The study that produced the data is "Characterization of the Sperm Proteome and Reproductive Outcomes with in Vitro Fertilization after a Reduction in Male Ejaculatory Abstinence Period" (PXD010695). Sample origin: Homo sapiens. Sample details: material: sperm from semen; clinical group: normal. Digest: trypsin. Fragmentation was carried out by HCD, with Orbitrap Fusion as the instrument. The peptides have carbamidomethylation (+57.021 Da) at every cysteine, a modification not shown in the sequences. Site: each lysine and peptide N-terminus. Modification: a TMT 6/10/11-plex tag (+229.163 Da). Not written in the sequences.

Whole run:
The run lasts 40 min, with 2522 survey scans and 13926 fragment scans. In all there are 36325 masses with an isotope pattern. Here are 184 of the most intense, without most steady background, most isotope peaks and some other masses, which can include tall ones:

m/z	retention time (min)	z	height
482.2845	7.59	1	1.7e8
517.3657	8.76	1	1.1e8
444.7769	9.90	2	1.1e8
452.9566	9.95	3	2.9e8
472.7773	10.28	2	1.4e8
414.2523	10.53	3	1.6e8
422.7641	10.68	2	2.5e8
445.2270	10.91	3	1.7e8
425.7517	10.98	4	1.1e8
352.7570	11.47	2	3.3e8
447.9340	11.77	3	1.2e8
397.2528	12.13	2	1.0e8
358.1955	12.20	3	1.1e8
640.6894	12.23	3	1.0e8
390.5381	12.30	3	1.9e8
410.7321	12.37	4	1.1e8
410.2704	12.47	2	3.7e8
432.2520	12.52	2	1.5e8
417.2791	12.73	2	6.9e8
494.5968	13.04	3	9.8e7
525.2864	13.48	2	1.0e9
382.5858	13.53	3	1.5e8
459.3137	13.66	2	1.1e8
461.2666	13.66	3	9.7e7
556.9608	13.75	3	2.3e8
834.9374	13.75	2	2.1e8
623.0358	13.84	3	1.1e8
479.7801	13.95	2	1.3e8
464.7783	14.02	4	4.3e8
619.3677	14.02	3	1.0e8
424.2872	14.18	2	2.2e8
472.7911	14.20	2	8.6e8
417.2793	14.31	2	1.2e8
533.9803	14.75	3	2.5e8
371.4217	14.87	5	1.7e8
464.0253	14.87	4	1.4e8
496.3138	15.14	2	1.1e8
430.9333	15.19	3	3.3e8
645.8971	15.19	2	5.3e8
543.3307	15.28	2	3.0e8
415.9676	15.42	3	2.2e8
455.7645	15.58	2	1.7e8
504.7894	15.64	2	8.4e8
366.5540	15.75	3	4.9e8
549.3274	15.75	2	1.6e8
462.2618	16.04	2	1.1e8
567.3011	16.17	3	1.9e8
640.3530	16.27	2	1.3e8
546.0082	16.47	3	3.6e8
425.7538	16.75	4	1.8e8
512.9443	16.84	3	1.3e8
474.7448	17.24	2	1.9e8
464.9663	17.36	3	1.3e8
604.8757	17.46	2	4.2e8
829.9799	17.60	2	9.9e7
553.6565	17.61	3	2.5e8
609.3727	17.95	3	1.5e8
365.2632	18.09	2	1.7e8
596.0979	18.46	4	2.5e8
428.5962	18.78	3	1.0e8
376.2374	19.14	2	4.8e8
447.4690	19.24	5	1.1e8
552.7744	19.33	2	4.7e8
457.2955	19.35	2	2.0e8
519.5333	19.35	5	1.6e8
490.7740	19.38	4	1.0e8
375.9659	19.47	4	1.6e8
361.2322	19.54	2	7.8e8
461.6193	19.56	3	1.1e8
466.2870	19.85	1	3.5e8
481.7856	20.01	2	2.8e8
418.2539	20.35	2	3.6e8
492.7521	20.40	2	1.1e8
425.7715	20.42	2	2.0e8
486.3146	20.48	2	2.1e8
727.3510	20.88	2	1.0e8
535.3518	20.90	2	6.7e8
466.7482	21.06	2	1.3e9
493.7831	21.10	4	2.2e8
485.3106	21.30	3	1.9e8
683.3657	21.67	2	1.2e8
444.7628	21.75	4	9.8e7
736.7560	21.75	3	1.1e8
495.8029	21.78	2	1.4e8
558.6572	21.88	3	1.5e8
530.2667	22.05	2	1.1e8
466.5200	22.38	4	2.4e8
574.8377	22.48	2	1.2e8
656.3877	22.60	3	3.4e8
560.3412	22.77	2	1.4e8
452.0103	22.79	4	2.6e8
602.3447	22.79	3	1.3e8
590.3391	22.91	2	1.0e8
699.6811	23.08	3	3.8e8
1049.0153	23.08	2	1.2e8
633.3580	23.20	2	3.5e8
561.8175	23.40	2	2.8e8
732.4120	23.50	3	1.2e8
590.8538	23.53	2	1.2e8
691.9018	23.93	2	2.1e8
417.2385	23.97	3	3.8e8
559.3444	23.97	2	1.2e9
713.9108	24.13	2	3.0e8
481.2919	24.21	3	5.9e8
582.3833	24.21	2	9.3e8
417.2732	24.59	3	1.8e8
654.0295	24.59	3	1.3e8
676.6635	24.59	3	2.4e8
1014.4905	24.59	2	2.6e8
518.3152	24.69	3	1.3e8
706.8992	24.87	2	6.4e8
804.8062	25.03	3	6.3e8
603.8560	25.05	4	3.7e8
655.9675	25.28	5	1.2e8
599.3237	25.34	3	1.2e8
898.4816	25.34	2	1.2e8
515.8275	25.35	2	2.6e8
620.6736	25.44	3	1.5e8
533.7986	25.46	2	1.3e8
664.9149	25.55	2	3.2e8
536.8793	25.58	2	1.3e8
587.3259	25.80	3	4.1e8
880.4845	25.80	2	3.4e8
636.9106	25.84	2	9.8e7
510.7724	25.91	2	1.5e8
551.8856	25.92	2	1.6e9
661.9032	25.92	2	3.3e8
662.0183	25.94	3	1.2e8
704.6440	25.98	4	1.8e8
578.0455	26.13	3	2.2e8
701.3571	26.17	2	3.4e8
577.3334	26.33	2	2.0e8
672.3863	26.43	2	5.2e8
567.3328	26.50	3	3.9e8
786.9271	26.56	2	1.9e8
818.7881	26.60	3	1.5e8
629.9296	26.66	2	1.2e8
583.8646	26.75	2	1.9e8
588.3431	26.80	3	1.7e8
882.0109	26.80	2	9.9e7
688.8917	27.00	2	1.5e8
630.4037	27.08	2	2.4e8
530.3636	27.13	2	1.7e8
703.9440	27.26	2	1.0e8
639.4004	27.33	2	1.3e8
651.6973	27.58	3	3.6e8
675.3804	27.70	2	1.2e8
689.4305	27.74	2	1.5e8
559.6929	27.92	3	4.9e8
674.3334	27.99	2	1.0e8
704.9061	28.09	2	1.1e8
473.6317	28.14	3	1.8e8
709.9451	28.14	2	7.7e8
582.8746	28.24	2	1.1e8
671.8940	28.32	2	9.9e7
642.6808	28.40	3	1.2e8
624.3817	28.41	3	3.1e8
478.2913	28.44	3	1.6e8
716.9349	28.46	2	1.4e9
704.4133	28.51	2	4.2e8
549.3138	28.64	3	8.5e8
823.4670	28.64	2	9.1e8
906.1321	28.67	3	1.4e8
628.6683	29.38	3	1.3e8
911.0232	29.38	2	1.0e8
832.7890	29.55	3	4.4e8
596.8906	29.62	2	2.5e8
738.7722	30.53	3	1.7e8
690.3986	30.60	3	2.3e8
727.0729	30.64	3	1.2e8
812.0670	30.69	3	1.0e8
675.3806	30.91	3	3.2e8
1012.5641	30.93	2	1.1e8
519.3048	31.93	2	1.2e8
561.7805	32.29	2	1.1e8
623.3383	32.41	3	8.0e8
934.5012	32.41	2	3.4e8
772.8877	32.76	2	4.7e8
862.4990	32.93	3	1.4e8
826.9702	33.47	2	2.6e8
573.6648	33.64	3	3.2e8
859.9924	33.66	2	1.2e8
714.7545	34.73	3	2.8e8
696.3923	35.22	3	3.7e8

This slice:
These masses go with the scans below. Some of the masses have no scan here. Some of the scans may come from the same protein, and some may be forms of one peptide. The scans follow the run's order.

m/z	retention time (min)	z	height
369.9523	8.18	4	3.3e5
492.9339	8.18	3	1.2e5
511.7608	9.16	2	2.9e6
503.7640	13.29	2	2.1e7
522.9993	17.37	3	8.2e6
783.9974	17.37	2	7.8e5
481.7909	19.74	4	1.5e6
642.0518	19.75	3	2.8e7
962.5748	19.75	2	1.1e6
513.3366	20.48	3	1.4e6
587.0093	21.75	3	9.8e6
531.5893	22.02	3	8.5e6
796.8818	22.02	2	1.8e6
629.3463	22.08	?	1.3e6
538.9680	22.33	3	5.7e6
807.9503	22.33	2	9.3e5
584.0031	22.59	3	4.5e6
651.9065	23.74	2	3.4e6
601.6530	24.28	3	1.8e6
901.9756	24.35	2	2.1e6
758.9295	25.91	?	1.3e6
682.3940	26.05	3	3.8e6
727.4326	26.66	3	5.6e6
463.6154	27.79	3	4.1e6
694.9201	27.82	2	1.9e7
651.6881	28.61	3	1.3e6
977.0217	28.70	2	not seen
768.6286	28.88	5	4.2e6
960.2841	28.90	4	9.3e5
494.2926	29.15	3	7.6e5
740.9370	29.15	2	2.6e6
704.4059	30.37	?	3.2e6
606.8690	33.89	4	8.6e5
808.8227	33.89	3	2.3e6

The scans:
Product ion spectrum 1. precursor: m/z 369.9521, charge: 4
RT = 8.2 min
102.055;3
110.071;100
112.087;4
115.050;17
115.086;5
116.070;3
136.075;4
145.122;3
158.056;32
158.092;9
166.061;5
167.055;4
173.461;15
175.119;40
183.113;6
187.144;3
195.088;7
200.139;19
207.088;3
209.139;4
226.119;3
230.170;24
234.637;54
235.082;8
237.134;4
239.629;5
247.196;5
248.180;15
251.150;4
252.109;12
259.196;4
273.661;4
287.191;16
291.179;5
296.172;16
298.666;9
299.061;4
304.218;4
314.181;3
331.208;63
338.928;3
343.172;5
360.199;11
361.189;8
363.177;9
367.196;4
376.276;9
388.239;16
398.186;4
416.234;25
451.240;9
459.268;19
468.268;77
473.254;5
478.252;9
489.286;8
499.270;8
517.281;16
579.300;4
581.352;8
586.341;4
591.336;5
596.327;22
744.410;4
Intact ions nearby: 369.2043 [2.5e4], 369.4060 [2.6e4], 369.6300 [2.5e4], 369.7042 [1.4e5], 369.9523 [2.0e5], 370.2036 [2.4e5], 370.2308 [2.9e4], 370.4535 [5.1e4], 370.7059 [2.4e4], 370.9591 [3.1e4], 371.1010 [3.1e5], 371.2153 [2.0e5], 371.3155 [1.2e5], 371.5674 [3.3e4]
Peptide call: GETLNHHVNAR (0.99)
Explained peaks: 102.055 is Imm-E, 110.071 is Imm-H, 112.087 is Imm-R-NH3, 158.092 is y1-NH3, 175.119 is y1, 230.170 is tag ion, 259.196 is a1, 287.191 is b1, 298.666 is y5++, 343.172 is y3-NH3, 360.199 is y3, 367.196 is y6++, 388.239 is a2, 416.234 is b2, 459.268 is y4, 489.286 is a3, 499.270 is b3-H2O, 517.281 is b3, 579.300 is y5-NH3, 596.327 is y5, 744.410 is b5

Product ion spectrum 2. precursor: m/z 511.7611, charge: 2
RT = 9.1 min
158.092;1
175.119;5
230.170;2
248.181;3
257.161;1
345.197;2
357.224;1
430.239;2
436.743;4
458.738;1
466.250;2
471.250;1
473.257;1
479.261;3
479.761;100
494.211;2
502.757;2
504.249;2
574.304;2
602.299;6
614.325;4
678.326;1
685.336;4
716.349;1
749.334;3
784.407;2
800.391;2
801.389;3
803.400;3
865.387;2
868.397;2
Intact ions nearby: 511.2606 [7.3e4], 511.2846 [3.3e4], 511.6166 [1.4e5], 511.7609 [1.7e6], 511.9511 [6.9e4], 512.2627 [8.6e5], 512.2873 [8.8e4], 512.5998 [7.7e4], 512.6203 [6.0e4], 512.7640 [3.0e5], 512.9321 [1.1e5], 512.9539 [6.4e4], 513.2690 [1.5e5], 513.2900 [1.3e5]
Peptide call: DAGEM[Oxidation]VR (0.90)
Explained peaks: 158.092 is y1-NH3, 175.119 is y1, 230.170 is tag ion, 257.161 is y2-NH3, 345.197 is b1, 357.224 is y3-CH4SO, 473.257 is b3, 479.761 is p-CH4SO++, 502.757 is p-H2O++, 574.304 is a4, 602.299 is b4, 614.325 is y6-CH4SO, 678.326 is y6, 685.336 is b5-CH4SO, 749.334 is b5, 784.407 is b6-CH4SO

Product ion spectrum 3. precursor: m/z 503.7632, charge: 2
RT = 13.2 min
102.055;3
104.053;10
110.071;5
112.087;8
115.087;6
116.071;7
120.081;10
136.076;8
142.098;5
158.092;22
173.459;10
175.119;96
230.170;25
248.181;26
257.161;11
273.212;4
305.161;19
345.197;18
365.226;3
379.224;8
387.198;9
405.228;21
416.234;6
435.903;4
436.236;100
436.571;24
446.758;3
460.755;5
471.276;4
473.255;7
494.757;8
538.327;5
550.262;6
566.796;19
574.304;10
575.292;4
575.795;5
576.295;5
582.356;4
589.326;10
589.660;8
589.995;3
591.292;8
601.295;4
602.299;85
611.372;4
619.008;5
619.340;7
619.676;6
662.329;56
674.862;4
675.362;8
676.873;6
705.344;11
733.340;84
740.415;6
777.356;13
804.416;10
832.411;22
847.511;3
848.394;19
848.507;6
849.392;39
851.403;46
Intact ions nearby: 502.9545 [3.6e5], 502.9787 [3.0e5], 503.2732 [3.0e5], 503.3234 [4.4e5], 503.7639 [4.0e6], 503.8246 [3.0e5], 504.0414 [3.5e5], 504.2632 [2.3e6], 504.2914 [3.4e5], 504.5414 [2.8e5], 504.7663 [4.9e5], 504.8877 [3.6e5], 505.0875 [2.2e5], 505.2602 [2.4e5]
Compared with scan 2, this peptide measures about 16.00 Da lighter. Recurring here: scan 2's b1, b3, b4 and y1. Shifted by that mass: scan 2's b5 to 733.340, y6 to 662.329.
Peptide call: DAGEMVR (0.99)
Explained peaks: 102.055 is Imm-E, 104.053 is Imm-M, 112.087 is Imm-R-NH3, 158.092 is y1-NH3, 175.119 is y1, 230.170 is tag ion, 257.161 is y2-NH3, 345.197 is b1, 405.228 is y3, 416.234 is b2, 473.255 is b3, 494.757 is p-H2O++, 574.304 is a4, 591.292 is y5, 602.299 is b4, 662.329 is y6, 705.344 is a5, 733.340 is b5, 804.416 is a6, 832.411 is b6

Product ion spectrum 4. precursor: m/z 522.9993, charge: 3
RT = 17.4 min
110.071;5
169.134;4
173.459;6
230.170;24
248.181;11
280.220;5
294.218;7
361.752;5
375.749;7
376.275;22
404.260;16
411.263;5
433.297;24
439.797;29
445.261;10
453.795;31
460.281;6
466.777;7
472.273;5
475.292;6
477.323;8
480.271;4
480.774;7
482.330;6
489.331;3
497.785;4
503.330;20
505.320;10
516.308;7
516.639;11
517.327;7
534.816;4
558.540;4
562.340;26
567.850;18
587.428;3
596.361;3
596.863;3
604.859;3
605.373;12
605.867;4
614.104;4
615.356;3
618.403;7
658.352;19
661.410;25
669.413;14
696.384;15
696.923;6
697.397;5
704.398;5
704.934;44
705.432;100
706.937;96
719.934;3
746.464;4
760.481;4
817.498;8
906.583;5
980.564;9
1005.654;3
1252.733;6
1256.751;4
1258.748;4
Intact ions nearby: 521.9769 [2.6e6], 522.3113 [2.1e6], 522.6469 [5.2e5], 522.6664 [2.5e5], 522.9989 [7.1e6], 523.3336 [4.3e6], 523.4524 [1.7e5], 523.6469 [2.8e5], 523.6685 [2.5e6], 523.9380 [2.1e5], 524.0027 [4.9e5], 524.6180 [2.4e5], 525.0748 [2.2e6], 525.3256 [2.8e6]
Peptide call: KYGVVEGK (0.99)
Explained peaks: 230.170 is tag ion, 294.218 is b1++, 375.749 is b2++, 376.275 is y1, 404.260 is b3++, 433.297 is y2, 453.795 is b4++, 503.330 is b5++, 517.327 is p-NH3+++, 562.340 is y3, 567.850 is b6++, 587.428 is b1, 596.361 is b7++, 596.863 is b7++ M+1, 661.410 is y4, 760.481 is y5, 817.498 is y6, 906.583 is b4, 980.564 is y7, 1005.654 is b5

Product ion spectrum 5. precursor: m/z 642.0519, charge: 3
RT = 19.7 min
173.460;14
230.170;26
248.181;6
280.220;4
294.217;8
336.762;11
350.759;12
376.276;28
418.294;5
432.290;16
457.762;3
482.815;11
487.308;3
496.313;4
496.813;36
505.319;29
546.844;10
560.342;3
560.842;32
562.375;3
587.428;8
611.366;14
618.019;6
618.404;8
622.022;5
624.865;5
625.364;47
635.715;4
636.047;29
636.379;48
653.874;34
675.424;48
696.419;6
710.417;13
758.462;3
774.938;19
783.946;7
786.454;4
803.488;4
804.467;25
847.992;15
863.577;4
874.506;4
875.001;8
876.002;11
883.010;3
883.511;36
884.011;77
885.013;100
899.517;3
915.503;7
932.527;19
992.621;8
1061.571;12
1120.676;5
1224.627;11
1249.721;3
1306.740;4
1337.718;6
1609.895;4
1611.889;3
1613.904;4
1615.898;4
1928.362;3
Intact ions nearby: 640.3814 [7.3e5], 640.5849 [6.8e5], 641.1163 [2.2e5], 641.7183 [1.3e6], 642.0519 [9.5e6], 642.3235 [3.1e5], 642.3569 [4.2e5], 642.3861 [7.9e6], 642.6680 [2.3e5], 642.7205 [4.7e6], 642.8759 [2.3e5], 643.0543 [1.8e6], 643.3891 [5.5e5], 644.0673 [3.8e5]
Peptide call: KIYEQEGLEK (0.99)
Explained peaks: 230.170 is tag ion, 294.217 is b1++, 350.759 is b2++, 376.276 is y1, 432.290 is b3++, 457.762 is y6-H2O++, 487.308 is y2-H2O, 496.813 is b4++, 505.319 is y2, 560.842 is b5++, 587.428 is b1, 618.404 is y3, 625.364 is b6++, 636.047 is p-H2O+++, 636.379 is p-NH3+++, 653.874 is b7++, 675.424 is y4, 710.417 is b8++, 774.938 is b9++, 786.454 is y5-H2O, 804.467 is y5, 863.577 is b3, 915.503 is y6-NH3, 932.527 is y6, 992.621 is b4, 1061.571 is y7, 1120.676 is b5, 1224.627 is y8, 1249.721 is b6, 1306.740 is b7, 1337.718 is y9

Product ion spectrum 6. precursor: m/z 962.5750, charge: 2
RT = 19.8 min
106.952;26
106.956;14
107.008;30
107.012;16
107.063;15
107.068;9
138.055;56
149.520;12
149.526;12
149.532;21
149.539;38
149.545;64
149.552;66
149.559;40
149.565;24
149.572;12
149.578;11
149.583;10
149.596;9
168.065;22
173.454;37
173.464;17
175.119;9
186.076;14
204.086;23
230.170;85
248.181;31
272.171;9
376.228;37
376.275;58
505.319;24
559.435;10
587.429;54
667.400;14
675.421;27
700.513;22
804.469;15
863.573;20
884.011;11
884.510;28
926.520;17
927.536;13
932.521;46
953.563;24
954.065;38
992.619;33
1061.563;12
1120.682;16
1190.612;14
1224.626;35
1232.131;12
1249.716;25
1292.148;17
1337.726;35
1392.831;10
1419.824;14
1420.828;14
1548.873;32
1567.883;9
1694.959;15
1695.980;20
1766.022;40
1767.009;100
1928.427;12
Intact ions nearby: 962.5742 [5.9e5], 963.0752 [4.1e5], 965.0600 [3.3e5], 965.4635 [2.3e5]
Same neutral mass as scan 5, at another charge and at about the same time. The peaks in common include scan 5's y1, y2, y4, y5, y6, y7, y8 and y9.
Peptide call: KIYEQEGLEK (0.99)
Explained peaks: 230.170 is tag ion, 376.275 is y1, 505.319 is y2, 559.435 is a1, 587.429 is b1, 675.421 is y4, 700.513 is b2, 804.469 is y5, 863.573 is b3, 932.521 is y6, 953.563 is p-H2O++, 954.065 is p-NH3++, 992.619 is b4, 1061.563 is y7, 1120.682 is b5, 1224.626 is y8, 1249.716 is b6, 1337.726 is y9, 1419.824 is b8, 1420.828 is b8 M+1, 1548.873 is b9

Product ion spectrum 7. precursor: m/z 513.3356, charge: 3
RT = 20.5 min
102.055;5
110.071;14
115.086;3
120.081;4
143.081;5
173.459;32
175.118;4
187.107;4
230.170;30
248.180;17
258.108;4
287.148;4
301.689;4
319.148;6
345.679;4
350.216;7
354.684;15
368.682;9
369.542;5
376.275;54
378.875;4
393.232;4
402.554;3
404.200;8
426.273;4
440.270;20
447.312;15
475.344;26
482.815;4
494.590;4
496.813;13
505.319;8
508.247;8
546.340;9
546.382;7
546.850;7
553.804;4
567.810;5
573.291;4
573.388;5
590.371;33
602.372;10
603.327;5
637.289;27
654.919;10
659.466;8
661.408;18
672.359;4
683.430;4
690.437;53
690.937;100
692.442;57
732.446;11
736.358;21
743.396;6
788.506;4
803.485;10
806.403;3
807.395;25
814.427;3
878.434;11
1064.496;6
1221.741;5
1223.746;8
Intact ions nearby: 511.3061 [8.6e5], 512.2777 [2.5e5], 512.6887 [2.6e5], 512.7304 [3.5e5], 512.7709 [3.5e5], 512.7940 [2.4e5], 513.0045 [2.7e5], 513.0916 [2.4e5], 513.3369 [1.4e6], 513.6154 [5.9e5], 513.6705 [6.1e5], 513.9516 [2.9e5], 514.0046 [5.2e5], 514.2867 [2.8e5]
Peptide call: YKELVAK (0.99)
Explained peaks: 102.055 is Imm-E, 230.170 is tag ion, 376.275 is y1, 393.232 is b1, 440.270 is b3++, 447.312 is y2, 496.813 is b4++, 546.340 is b5++, 546.382 is y3, 573.388 is y6++, 659.466 is y4, 788.506 is y5
Apparently also in the isolation window: M[Oxidation]MEVAAADVK, charge 3, m/z 513.62; its peaks: 475.344 is y2, 508.247 is b2, 590.371 is y3, 637.289 is b3, 661.408 is y4, 732.446 is y5, 736.358 is b4, 803.485 is y6, 807.395 is b5, 878.434 is b6, 1064.496 is b8

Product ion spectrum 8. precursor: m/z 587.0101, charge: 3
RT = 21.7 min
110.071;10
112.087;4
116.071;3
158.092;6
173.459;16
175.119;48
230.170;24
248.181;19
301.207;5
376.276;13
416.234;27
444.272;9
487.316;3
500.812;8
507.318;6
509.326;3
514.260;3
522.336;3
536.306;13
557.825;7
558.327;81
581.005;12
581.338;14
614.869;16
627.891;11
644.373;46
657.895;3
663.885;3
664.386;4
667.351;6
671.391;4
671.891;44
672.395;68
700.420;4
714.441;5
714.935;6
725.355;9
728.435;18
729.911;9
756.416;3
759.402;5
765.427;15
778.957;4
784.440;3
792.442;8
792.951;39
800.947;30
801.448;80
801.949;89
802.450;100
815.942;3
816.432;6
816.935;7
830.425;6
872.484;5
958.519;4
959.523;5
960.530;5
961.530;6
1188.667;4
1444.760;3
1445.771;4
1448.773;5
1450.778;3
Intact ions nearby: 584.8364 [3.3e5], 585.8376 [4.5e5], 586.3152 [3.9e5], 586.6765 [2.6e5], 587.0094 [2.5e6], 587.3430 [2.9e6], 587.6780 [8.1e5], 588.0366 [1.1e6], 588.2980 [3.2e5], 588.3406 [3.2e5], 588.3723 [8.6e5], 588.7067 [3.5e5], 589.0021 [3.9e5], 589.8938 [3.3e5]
Peptide call: ADNKLDINLER (0.99)
Explained peaks: 112.087 is Imm-R-NH3, 158.092 is y1-NH3, 175.119 is y1, 230.170 is tag ion, 301.207 is b1, 416.234 is b2, 444.272 is b4++, 500.812 is b5++, 514.260 is y4-NH3, 558.327 is b6++, 581.005 is p-H2O+++, 581.338 is p-NH3+++, 614.869 is b7++, 644.373 is y5, 663.885 is y9-NH3++, 664.386 is y9-NH3++ M+1, 671.891 is b8++, 672.395 is y9++, 700.420 is internal-DNKL, 728.435 is b9++, 729.911 is y10++, 759.402 is y6, 784.440 is b10-NH3++, 792.951 is b10++, 872.484 is y7

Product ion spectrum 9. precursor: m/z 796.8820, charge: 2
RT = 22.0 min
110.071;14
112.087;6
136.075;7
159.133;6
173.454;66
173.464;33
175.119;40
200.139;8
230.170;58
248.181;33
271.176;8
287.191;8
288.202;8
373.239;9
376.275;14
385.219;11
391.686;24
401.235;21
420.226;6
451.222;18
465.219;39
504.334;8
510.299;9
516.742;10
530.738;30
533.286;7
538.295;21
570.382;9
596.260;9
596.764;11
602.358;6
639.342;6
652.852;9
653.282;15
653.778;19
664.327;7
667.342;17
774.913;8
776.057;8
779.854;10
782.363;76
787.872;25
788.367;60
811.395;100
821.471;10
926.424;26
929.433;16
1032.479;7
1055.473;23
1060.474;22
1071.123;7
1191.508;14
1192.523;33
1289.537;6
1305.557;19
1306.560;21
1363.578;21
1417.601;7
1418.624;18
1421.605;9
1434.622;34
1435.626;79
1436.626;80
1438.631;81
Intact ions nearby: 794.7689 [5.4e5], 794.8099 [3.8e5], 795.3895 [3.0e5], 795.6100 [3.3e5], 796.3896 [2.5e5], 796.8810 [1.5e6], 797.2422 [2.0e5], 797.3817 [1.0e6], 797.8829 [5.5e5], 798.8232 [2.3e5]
Peptide call: GNHEDFMMNLR (0.99)
Explained peaks: 110.071 is Imm-H, 112.087 is Imm-R-NH3, 175.119 is y1, 230.170 is tag ion, 271.176 is y2-NH3, 287.191 is b1, 288.202 is y2, 373.239 is a2, 385.219 is y3-NH3, 391.686 is b5++, 401.235 is b2, 465.219 is b6++, 510.299 is a3, 530.738 is b7++, 533.286 is y4, 538.295 is b3, 596.260 is b8++, 596.764 is y9++, 639.342 is a4, 653.282 is b9++, 653.778 is y10++, 664.327 is y5, 667.342 is b4, 782.363 is b5, 787.872 is p-H2O++, 788.367 is p-NH3++, 811.395 is y6, 926.424 is y7, 929.433 is b6, 1032.479 is a7, 1055.473 is y8, 1060.474 is b7, 1191.508 is b8, 1192.523 is y9, 1289.537 is y10-NH3, 1305.557 is b9, 1306.560 is y10, 1418.624 is b10

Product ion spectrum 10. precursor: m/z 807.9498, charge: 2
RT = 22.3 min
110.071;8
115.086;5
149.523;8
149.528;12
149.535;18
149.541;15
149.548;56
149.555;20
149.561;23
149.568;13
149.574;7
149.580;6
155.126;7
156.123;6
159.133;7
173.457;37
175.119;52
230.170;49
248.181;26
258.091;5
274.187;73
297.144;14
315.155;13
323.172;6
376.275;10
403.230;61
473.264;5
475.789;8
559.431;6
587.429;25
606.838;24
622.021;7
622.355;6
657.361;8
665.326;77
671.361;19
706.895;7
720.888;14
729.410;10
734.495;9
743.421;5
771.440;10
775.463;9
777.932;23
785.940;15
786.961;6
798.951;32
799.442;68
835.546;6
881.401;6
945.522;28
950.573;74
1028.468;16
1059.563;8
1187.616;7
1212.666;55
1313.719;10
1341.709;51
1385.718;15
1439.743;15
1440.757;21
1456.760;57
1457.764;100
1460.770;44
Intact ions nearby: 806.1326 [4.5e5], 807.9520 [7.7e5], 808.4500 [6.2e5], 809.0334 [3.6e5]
Peptide call: KFTDFDEVR (0.99)
Explained peaks: 175.119 is y1, 230.170 is tag ion, 274.187 is y2, 403.230 is y3, 475.789 is b4++, 559.431 is a1, 587.429 is b1, 606.838 is b6++, 665.326 is y5, 671.361 is b7++, 720.888 is b8++, 734.495 is b2, 798.951 is p-H2O++, 799.442 is p-NH3++, 835.546 is b3, 881.401 is y7, 950.573 is b4, 1028.468 is y8, 1212.666 is b6, 1313.719 is a7, 1341.709 is b7

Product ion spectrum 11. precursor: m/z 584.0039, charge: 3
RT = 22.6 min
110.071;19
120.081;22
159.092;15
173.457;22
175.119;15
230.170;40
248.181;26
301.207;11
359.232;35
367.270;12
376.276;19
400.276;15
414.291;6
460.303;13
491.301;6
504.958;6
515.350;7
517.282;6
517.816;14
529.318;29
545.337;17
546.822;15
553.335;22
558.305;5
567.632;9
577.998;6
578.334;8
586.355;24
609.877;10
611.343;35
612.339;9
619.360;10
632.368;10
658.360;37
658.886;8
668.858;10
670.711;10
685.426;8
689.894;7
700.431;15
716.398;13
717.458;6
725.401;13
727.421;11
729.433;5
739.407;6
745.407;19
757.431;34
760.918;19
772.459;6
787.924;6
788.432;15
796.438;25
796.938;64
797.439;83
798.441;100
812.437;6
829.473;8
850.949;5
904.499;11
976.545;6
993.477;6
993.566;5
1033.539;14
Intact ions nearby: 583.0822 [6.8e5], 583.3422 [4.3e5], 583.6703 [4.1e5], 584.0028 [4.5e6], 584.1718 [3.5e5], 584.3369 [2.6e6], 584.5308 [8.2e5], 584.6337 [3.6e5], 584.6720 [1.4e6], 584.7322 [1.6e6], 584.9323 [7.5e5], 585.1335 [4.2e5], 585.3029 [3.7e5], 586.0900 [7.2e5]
Peptide call: AIDEVFEGQKR (0.99)
Explained peaks: 120.081 is Imm-F, 175.119 is y1, 230.170 is tag ion, 301.207 is b1, 359.232 is y4++, 414.291 is b2, 515.350 is y2-NH3, 529.318 is b3, 546.822 is y7++, 577.998 is p-H2O+++, 578.334 is p-H2O+++ M+1, 611.343 is y8++, 658.360 is b4, 668.858 is y9++, 700.431 is y4-NH3, 716.398 is y10-H2O++, 717.458 is y4, 725.401 is y10++, 729.433 is a5, 757.431 is b5, 829.473 is y5-NH3, 904.499 is b6, 976.545 is y6-NH3, 993.566 is y6, 1033.539 is b7

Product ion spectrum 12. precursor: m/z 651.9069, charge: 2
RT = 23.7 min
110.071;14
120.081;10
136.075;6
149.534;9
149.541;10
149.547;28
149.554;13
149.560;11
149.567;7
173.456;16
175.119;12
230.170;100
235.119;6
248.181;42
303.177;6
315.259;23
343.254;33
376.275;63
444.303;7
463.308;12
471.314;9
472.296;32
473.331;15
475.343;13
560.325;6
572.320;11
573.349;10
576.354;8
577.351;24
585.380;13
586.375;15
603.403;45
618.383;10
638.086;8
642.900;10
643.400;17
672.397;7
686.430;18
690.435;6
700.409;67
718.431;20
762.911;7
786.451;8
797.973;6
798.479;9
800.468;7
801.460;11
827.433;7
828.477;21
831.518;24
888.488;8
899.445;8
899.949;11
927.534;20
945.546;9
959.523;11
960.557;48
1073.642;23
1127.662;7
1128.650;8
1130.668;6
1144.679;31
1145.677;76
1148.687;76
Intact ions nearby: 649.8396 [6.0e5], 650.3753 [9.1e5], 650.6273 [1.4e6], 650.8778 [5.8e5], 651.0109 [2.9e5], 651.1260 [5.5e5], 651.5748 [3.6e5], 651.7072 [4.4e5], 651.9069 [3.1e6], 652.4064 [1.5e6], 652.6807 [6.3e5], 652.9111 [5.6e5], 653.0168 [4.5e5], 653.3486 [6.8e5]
Peptide call: IELDQVK (0.99)
Explained peaks: 230.170 is tag ion, 315.259 is a1, 343.254 is b1, 376.275 is y1, 444.303 is a2, 472.296 is b2, 475.343 is y2, 585.380 is b3, 586.375 is y3-NH3, 603.403 is y3, 642.900 is p-H2O++, 700.409 is b4, 718.431 is y4, 831.518 is y5, 927.534 is b6, 960.557 is y6

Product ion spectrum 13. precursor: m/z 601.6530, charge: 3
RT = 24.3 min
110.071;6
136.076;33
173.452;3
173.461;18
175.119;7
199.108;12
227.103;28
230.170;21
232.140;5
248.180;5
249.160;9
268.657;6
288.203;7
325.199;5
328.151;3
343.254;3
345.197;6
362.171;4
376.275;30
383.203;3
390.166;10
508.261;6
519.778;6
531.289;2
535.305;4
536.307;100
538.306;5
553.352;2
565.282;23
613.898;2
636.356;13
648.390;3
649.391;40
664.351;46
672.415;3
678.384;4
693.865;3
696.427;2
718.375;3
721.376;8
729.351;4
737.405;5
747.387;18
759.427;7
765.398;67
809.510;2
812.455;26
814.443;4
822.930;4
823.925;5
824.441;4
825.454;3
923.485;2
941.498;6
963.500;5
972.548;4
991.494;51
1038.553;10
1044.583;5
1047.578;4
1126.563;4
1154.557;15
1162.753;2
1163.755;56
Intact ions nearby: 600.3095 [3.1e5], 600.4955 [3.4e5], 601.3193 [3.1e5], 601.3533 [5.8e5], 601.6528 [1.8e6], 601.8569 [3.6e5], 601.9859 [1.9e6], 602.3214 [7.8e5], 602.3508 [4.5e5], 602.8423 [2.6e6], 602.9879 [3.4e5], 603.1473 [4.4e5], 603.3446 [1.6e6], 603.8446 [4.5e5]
Peptide call: DYGVTPEYICK (0.99)
Explained peaks: 136.076 is Imm-Y, 199.108 is internal-TP, 227.103 is internal-PE, 230.170 is tag ion, 268.657 is y2++, 325.199 is y3++, 328.151 is internal-TPE, 345.197 is b1, 376.275 is y1, 390.166 is internal-PEY, 508.261 is b2, 519.778 is y6++, 536.307 is y2, 565.282 is b3, 636.356 is a4, 649.391 is y3, 664.351 is b4, 737.405 is a5, 747.387 is b5-H2O, 765.398 is b5, 812.455 is y4, 923.485 is y5-H2O, 941.498 is y5, 963.500 is a7, 991.494 is b7, 1038.553 is y6, 1126.563 is a8, 1154.557 is b8

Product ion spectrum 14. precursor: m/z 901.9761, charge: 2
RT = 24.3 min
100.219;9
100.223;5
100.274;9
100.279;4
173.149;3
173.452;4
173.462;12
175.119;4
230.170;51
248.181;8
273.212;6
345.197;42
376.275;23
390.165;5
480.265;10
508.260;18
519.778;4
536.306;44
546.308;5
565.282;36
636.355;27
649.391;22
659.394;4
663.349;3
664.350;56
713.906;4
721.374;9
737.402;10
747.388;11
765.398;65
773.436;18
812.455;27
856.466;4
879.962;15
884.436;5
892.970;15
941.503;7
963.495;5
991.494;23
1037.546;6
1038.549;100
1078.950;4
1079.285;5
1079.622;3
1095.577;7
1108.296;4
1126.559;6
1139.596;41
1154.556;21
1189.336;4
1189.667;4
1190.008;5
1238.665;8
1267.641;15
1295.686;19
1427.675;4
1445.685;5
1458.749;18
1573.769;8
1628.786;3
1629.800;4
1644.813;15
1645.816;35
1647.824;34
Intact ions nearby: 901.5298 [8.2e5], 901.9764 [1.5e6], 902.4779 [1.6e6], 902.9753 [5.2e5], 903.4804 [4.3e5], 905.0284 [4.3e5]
The same neutral mass as scan 13, at another charge and at about the same time. Shared peaks include that scan's b8, y1, y2, y3, y4, y5, y6 and y6++.
Peptide call: DYGVTPEYICK (0.99)
Explained peaks: 230.170 is tag ion, 345.197 is b1, 376.275 is y1, 390.165 is internal-PEY, 480.265 is a2, 508.260 is b2, 519.778 is y6++, 536.306 is y2, 565.282 is b3, 636.355 is a4, 649.391 is y3, 664.350 is b4, 737.402 is a5, 747.388 is b5-H2O, 765.398 is b5, 812.455 is y4, 892.970 is p-H2O++, 941.503 is y5, 963.495 is a7, 991.494 is b7, 1038.549 is y6, 1126.559 is a8, 1139.596 is y7, 1154.556 is b8, 1238.665 is y8, 1267.641 is b9, 1295.686 is y9, 1427.675 is b10, 1458.749 is y10

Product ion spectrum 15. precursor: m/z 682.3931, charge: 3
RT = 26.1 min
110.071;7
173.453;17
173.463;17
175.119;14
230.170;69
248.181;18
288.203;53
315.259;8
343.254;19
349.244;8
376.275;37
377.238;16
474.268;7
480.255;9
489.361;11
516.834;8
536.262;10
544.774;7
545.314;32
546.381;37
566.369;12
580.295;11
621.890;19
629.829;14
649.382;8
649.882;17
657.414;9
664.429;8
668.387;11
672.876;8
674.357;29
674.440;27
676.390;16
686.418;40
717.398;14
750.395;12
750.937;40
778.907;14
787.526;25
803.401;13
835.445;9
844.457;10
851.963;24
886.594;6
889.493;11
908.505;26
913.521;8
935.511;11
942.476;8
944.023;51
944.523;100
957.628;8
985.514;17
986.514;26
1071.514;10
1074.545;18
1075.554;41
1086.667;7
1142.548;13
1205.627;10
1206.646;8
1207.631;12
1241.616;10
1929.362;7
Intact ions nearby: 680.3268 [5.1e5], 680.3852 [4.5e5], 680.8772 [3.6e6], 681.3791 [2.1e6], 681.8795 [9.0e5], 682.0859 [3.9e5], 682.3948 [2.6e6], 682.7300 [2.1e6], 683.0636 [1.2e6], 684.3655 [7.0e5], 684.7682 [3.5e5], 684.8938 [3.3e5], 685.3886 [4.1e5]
Peptide call: LSDEEREAVLQGLK (0.99)
Explained peaks: 230.170 is tag ion, 315.259 is a1, 343.254 is b1, 376.275 is y1, 480.255 is b6++, 489.361 is y2, 536.262 is b7-NH3++, 544.774 is b7++, 545.314 is b3, 546.381 is y3, 580.295 is b8++, 621.890 is y9++, 629.829 is b9++, 657.414 is y4-NH3, 674.357 is b4, 674.440 is y4, 676.390 is p-H2O+++, 686.418 is y10++, 750.395 is b11++, 750.937 is y11++, 778.907 is b12++, 787.526 is y5, 803.401 is b5, 835.445 is b13++, 851.963 is y13++, 886.594 is y6, 942.476 is b6-NH3, 957.628 is y7, 1071.514 is b7-NH3, 1086.667 is y8, 1142.548 is b8-NH3, 1241.616 is b9-NH3

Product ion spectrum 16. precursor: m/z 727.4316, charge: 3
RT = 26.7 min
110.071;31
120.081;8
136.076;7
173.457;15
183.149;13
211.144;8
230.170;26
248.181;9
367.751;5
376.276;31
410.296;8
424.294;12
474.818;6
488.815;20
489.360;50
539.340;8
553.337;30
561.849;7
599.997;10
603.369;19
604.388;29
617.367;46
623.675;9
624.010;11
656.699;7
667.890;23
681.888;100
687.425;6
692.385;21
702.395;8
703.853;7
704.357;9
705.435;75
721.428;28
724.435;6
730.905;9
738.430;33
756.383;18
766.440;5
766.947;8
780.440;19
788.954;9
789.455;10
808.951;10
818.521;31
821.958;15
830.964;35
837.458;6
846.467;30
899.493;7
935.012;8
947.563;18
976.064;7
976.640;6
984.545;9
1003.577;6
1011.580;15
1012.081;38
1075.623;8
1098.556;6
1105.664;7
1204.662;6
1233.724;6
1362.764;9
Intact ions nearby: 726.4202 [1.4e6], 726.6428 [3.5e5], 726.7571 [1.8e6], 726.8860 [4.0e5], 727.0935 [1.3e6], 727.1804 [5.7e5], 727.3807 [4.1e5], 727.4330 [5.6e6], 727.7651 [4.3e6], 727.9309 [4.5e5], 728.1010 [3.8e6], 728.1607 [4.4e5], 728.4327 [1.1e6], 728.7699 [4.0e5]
Peptide call: KFLEEQEITDLK (0.99)
Explained peaks: 120.081 is Imm-F, 230.170 is tag ion, 367.751 is b2++, 376.276 is y1, 424.294 is b3++, 488.815 is b4++, 489.360 is y2, 553.337 is b5++, 604.388 is y3, 617.367 is b6++, 681.888 is b7++, 687.425 is y4-H2O, 705.435 is y4, 721.428 is p-H2O+++, 738.430 is b8++, 780.440 is b9-NH3++, 788.954 is b9++, 789.455 is b9++ M+1, 818.521 is y5, 837.458 is b10-H2O++, 846.467 is b10++, 947.563 is y6, 1075.623 is y7, 1105.664 is b5, 1204.662 is y8, 1233.724 is b6, 1362.764 is b7

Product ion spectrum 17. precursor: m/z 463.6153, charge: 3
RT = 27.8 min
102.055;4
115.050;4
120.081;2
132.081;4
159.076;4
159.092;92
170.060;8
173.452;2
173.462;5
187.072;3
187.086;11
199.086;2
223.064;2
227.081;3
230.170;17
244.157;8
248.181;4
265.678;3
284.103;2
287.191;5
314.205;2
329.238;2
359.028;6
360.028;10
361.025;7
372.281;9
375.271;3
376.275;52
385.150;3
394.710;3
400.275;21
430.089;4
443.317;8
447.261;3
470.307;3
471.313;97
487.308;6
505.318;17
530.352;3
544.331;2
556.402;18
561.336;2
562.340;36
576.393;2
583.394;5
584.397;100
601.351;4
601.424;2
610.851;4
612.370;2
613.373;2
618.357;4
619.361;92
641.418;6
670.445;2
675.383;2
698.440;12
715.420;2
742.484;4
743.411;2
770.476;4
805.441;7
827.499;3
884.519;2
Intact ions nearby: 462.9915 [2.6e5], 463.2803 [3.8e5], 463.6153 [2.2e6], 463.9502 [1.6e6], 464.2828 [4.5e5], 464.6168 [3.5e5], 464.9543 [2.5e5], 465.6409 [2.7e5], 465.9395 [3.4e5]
Peptide call: GIALWGGEK (0.99)
Explained peaks: 102.055 is Imm-E, 115.050 is internal-GG, 159.076 is internal-GE-CO, 159.092 is Imm-W, 187.072 is internal-GE, 230.170 is tag ion, 244.157 is y2-H2O++, 287.191 is b1, 372.281 is a2, 376.275 is y1, 394.710 is y5-NH3++, 400.275 is b2, 443.317 is a3, 471.313 is b3, 487.308 is y2-H2O, 505.318 is y2, 544.331 is y3-H2O, 556.402 is a4, 562.340 is y3, 584.397 is b4, 601.351 is y4-H2O, 619.361 is y4, 742.484 is a5, 770.476 is b5, 805.441 is y5, 827.499 is b6, 884.519 is b7

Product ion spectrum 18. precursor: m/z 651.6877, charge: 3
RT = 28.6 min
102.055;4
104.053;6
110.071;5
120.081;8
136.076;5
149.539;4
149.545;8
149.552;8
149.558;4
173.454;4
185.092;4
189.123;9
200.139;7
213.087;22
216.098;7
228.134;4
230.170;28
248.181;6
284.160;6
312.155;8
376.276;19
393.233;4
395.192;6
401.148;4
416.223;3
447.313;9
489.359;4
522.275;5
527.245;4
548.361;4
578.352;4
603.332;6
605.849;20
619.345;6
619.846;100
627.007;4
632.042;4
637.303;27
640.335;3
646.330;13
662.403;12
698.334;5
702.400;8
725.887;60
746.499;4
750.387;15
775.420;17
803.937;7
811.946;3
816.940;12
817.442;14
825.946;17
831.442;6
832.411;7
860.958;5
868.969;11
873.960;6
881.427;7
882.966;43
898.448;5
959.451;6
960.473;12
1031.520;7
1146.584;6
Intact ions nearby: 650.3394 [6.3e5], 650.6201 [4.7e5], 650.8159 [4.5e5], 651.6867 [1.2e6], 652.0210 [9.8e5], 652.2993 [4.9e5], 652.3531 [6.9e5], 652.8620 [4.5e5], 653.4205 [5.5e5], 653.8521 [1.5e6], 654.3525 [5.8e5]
Peptide call: YEDLMKPDVTNLG (0.99)
Explained peaks: 102.055 is Imm-E, 104.053 is Imm-M, 136.076 is Imm-Y, 185.092 is internal-PD-CO, 189.123 is y2, 200.139 is internal-NL-CO, 213.087 is internal-PD, 216.098 is internal-TN, 228.134 is internal-NL, 230.170 is tag ion, 312.155 is internal-PDV, 393.233 is b1, 522.275 is b2, 527.245 is internal-PDVTN, 619.846 is b6++, 637.303 is b3, 640.335 is internal-PDVTNL, 698.334 is y7-NH3, 725.887 is b8++, 750.387 is b4, 775.420 is b9++, 816.940 is b10-H2O++, 817.442 is b10-H2O++ M+1, 825.946 is b10++, 873.960 is b11-H2O++, 881.427 is b5, 882.966 is b11++

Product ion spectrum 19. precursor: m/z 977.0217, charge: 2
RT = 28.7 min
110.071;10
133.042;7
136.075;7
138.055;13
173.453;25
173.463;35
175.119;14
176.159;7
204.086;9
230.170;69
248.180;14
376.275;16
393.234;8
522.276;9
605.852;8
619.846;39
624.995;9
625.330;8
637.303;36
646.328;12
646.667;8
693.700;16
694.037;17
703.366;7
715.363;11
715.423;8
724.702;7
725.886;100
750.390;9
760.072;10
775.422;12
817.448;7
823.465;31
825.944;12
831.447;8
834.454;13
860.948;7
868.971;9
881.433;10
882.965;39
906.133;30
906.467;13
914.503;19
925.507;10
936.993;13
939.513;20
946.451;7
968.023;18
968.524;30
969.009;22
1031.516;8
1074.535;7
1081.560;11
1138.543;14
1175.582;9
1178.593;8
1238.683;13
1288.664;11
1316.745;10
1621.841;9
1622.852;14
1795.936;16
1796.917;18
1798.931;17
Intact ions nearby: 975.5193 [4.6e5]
The same neutral mass as scan 18, in a different charge state and at about the same time. Recurring here: scan 18's b3, b4, b5, b6++, b8++, b9++, b10++ and b11++.
Peptide call: YEDLMKPDVTNLG (0.99)
Explained peaks: 136.075 is Imm-Y, 230.170 is tag ion, 393.234 is b1, 522.276 is b2, 619.846 is b6++, 637.303 is b3, 715.363 is y7, 725.886 is b8++, 750.390 is b4, 775.422 is b9++, 825.944 is b10++, 881.433 is b5, 882.965 is b11++, 939.513 is b12++, 968.023 is p-H2O++, 968.524 is p-H2O++ M+1, 1238.683 is b6, 1316.745 is y10

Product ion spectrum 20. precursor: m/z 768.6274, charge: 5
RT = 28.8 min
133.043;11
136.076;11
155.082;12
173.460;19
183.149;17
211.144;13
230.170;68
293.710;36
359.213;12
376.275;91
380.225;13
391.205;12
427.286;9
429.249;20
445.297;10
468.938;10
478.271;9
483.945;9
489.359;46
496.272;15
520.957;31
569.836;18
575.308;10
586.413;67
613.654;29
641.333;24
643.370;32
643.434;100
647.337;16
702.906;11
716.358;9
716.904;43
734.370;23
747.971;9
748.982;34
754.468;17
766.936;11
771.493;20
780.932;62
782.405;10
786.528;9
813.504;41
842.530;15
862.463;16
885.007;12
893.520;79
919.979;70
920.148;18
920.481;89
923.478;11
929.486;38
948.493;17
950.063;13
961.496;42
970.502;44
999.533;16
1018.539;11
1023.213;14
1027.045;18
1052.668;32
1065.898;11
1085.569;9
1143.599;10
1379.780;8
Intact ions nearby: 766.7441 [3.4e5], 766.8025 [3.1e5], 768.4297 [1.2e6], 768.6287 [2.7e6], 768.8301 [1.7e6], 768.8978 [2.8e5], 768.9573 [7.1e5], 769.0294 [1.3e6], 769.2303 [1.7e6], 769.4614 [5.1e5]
Peptide call: EHGLDKFFQYDTLCESKPLAQGPLK at M+1 (0.99)
Explained peaks: 133.043 is Imm-C(cam), 136.076 is Imm-Y, 155.082 is internal-GP, 183.149 is internal-PL-CO, 211.144 is internal-PL, 230.170 is tag ion, 293.710 is y3++, 359.213 is b1, 376.275 is y1, 380.225 is b6+++, 391.205 is b5++, 427.286 is internal-SK-H2O, 429.249 is b7+++, 445.297 is internal-SK, 478.271 is b8+++, 489.359 is y2, 496.272 is b2, 520.957 is b9+++, 569.836 is b6++, 575.308 is b10+++, 586.413 is y3, 613.654 is b11+++, 643.370 is b7++, 643.434 is y4, 647.337 is b12+++, 716.904 is b8++, 734.370 is internal-CESK, 748.982 is y10++, 754.468 is y5-NH3, 771.493 is y5, 780.932 is b9++, 813.504 is y11++, 842.530 is y6, 862.463 is b10++, 885.007 is y12-NH3++, 893.520 is y12++, 919.979 is b11++, 920.481 is b11++ M+1, 929.486 is b17+++, 950.063 is y13++, 961.496 is b12-H2O++, 970.502 is b12++, 999.533 is b19+++, 1018.539 is b13-NH3++, 1023.213 is b20+++, 1027.045 is b13++, 1052.668 is y8, 1065.898 is b21+++

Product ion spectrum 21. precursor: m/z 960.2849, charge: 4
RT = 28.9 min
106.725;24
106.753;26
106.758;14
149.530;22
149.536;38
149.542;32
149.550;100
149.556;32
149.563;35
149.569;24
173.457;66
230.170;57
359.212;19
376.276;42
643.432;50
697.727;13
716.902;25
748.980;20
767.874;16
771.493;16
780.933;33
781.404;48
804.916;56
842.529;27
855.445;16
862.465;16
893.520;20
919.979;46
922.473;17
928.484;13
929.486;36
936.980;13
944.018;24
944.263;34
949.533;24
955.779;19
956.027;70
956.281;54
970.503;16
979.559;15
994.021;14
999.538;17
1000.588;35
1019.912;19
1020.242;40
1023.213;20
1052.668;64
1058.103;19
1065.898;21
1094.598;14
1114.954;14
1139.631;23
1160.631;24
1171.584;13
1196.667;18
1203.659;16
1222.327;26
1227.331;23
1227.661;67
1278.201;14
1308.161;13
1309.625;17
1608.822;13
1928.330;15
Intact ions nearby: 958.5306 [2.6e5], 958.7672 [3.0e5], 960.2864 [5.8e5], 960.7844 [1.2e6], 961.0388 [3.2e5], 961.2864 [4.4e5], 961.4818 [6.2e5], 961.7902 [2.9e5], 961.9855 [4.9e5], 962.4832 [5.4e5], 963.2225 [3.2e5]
Peptide call: EHGLDKFFQYDTLCESKPLAQGPLK (0.99)
Explained peaks: 230.170 is tag ion, 359.212 is b1, 376.276 is y1, 643.432 is y4, 716.902 is b8++, 748.980 is y10++, 771.493 is y5, 780.933 is b9++, 781.404 is b5, 842.529 is y6, 862.465 is b10++, 893.520 is y12++, 919.979 is b11++, 929.486 is b17+++, 955.779 is p-H2O++++, 956.027 is p-NH3++++, 956.281 is p-NH3++++ M+1, 970.503 is b12++, 999.538 is b19+++, 1000.588 is y14++, 1019.912 is y20+++, 1020.242 is y20+++ M+1, 1023.213 is b20+++, 1052.668 is y8, 1058.103 is y15++, 1065.898 is b21+++, 1114.954 is y23+++, 1139.631 is y16++, 1160.631 is y24+++, 1171.584 is b15++, 1203.659 is y17++

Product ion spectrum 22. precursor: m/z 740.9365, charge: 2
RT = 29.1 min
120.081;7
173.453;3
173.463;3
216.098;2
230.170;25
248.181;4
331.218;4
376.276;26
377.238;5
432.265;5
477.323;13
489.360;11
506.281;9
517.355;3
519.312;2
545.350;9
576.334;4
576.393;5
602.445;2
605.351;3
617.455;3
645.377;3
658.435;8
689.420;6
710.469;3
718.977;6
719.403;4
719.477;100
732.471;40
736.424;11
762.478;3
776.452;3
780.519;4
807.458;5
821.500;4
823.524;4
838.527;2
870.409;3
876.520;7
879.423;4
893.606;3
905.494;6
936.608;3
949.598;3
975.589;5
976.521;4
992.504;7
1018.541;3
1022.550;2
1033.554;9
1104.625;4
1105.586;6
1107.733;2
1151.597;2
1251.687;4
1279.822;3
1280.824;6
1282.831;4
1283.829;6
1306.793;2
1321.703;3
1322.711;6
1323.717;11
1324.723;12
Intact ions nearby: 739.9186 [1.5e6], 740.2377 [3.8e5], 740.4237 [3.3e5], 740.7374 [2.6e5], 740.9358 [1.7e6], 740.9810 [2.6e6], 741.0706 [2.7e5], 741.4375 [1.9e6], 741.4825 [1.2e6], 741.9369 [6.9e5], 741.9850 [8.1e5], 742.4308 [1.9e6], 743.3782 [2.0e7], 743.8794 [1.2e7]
Peptide call: FEVNCLIK (0.99)
Explained peaks: 120.081 is Imm-F, 230.170 is tag ion, 376.276 is y1, 377.238 is b1, 489.360 is y2, 506.281 is b2, 602.445 is y3, 605.351 is b3, 762.478 is y4, 876.520 is y5, 879.423 is b5, 975.589 is y6, 992.504 is b6, 1104.625 is y7, 1105.586 is b7

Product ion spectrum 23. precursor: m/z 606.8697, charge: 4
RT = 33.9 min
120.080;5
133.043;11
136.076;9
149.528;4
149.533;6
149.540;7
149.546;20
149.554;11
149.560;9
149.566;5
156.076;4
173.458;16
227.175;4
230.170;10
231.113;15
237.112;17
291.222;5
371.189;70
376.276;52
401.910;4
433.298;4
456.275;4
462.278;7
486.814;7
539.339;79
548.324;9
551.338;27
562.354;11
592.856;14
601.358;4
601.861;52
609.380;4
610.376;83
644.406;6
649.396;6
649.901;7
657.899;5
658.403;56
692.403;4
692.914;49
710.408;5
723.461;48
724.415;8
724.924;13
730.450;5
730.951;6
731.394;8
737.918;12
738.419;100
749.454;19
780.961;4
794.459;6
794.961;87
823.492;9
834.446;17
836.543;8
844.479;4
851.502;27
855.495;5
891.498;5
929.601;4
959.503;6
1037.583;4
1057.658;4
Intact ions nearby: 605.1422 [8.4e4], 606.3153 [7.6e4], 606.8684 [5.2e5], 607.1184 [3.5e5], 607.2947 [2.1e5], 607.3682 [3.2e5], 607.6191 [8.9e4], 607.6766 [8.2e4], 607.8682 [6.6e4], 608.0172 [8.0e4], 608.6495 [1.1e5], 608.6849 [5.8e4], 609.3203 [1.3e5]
Peptide call: GKQSLETICLLLAYK (0.99)
Explained peaks: 133.043 is Imm-C(cam), 136.076 is Imm-Y, 227.175 is internal-LL, 230.170 is tag ion, 376.276 is y1, 486.814 is b5++, 539.339 is y2, 551.338 is b6++, 592.856 is b7-H2O++, 601.861 is b7++, 610.376 is y3, 649.396 is b8-H2O++, 649.901 is b8-H2O++ M+1, 658.403 is b8++, 723.461 is y4, 738.419 is b9++, 794.961 is b10++, 836.543 is y5, 851.502 is b11++

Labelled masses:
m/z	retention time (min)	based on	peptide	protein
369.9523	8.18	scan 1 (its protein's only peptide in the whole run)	GETLNHHVNAR	RDH13 (rests on one peptide)
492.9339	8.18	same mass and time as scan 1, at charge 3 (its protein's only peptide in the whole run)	GETLNHHVNAR	RDH13 (rests on one peptide)
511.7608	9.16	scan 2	DAGEM[Oxidation]VR	TLN1 (or a close relative)
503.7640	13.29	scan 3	DAGEMVR	TLN1 (or a close relative)
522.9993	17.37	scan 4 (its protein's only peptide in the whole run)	KYGVVEGK	TIGAR (rests on one peptide)
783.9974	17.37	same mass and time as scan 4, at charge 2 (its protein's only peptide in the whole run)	KYGVVEGK	TIGAR (rests on one peptide)
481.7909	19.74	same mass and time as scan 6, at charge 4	KIYEQEGLEK	NT5C1B
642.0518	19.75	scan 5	KIYEQEGLEK	NT5C1B
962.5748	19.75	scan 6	KIYEQEGLEK	NT5C1B
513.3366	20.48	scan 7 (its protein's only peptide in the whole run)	YKELVAK	HNMT (rests on one peptide)
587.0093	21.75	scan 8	ADNKLDINLER	CCDC90B
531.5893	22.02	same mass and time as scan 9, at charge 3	GNHEDFMMNLR	PPEF1
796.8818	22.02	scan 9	GNHEDFMMNLR	PPEF1
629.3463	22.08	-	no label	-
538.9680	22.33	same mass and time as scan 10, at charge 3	KFTDFDEVR	DNM2 (or a close relative)
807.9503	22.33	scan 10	KFTDFDEVR	DNM2 (or a close relative)
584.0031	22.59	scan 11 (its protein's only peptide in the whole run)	AIDEVFEGQKR	CIMIP4 (rests on one peptide)
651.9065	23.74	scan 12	IELDQVK	CCDC90B
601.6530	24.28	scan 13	DYGVTPEYICK	ENKUR
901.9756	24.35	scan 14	DYGVTPEYICK	ENKUR
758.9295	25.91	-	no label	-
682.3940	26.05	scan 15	LSDEEREAVLQGLK	ENKUR
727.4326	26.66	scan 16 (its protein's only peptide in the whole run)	KFLEEQEITDLK	PFKFB2 (rests on one peptide)
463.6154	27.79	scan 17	GIALWGGEK	EIF3B
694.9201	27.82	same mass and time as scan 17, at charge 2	GIALWGGEK	EIF3B
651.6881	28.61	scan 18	YEDLMKPDVTNLG	PPEF1
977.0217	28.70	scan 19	YEDLMKPDVTNLG	PPEF1
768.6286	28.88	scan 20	EHGLDKFFQYDTLCESKPLAQGPLK at M+1	NT5C1B
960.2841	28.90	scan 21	EHGLDKFFQYDTLCESKPLAQGPLK	NT5C1B
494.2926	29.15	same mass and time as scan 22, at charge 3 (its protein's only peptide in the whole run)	FEVNCLIK	CLXN (rests on one peptide)
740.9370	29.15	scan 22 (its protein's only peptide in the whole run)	FEVNCLIK	CLXN (rests on one peptide)
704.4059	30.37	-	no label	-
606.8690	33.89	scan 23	GKQSLETICLLLAYK	PPP1CC (or a close relative)
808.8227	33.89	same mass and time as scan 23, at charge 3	GKQSLETICLLLAYK	PPP1CC (or a close relative)

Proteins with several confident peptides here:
- Scans 5, 6, 20 and 21: 2 peptides of Cytosolic 5'-nucleotidase 1B (NT5C1B, Q96P26). These scans cover residues 325-334 and 483-507 of its 610 residues.
- Scans 8 and 12: 2 peptides of Coiled-coil domain-containing protein 90B, mitochondrial (CCDC90B, Q9GZT6). These scans cover residues 146-152 and 164-174 of its 254 residues.
- Scans 9, 18 and 19: 2 peptides of Serine/threonine-protein phosphatase with EF-hands 1 (PPEF1, O14829). These scans cover residues 232-242 and 641-653 of its 653 residues.
- Scans 13, 14 and 15: 2 peptides of Enkurin (ENKUR, Q8TC29). These scans cover residues 150-160 and 188-201 of its 256 residues.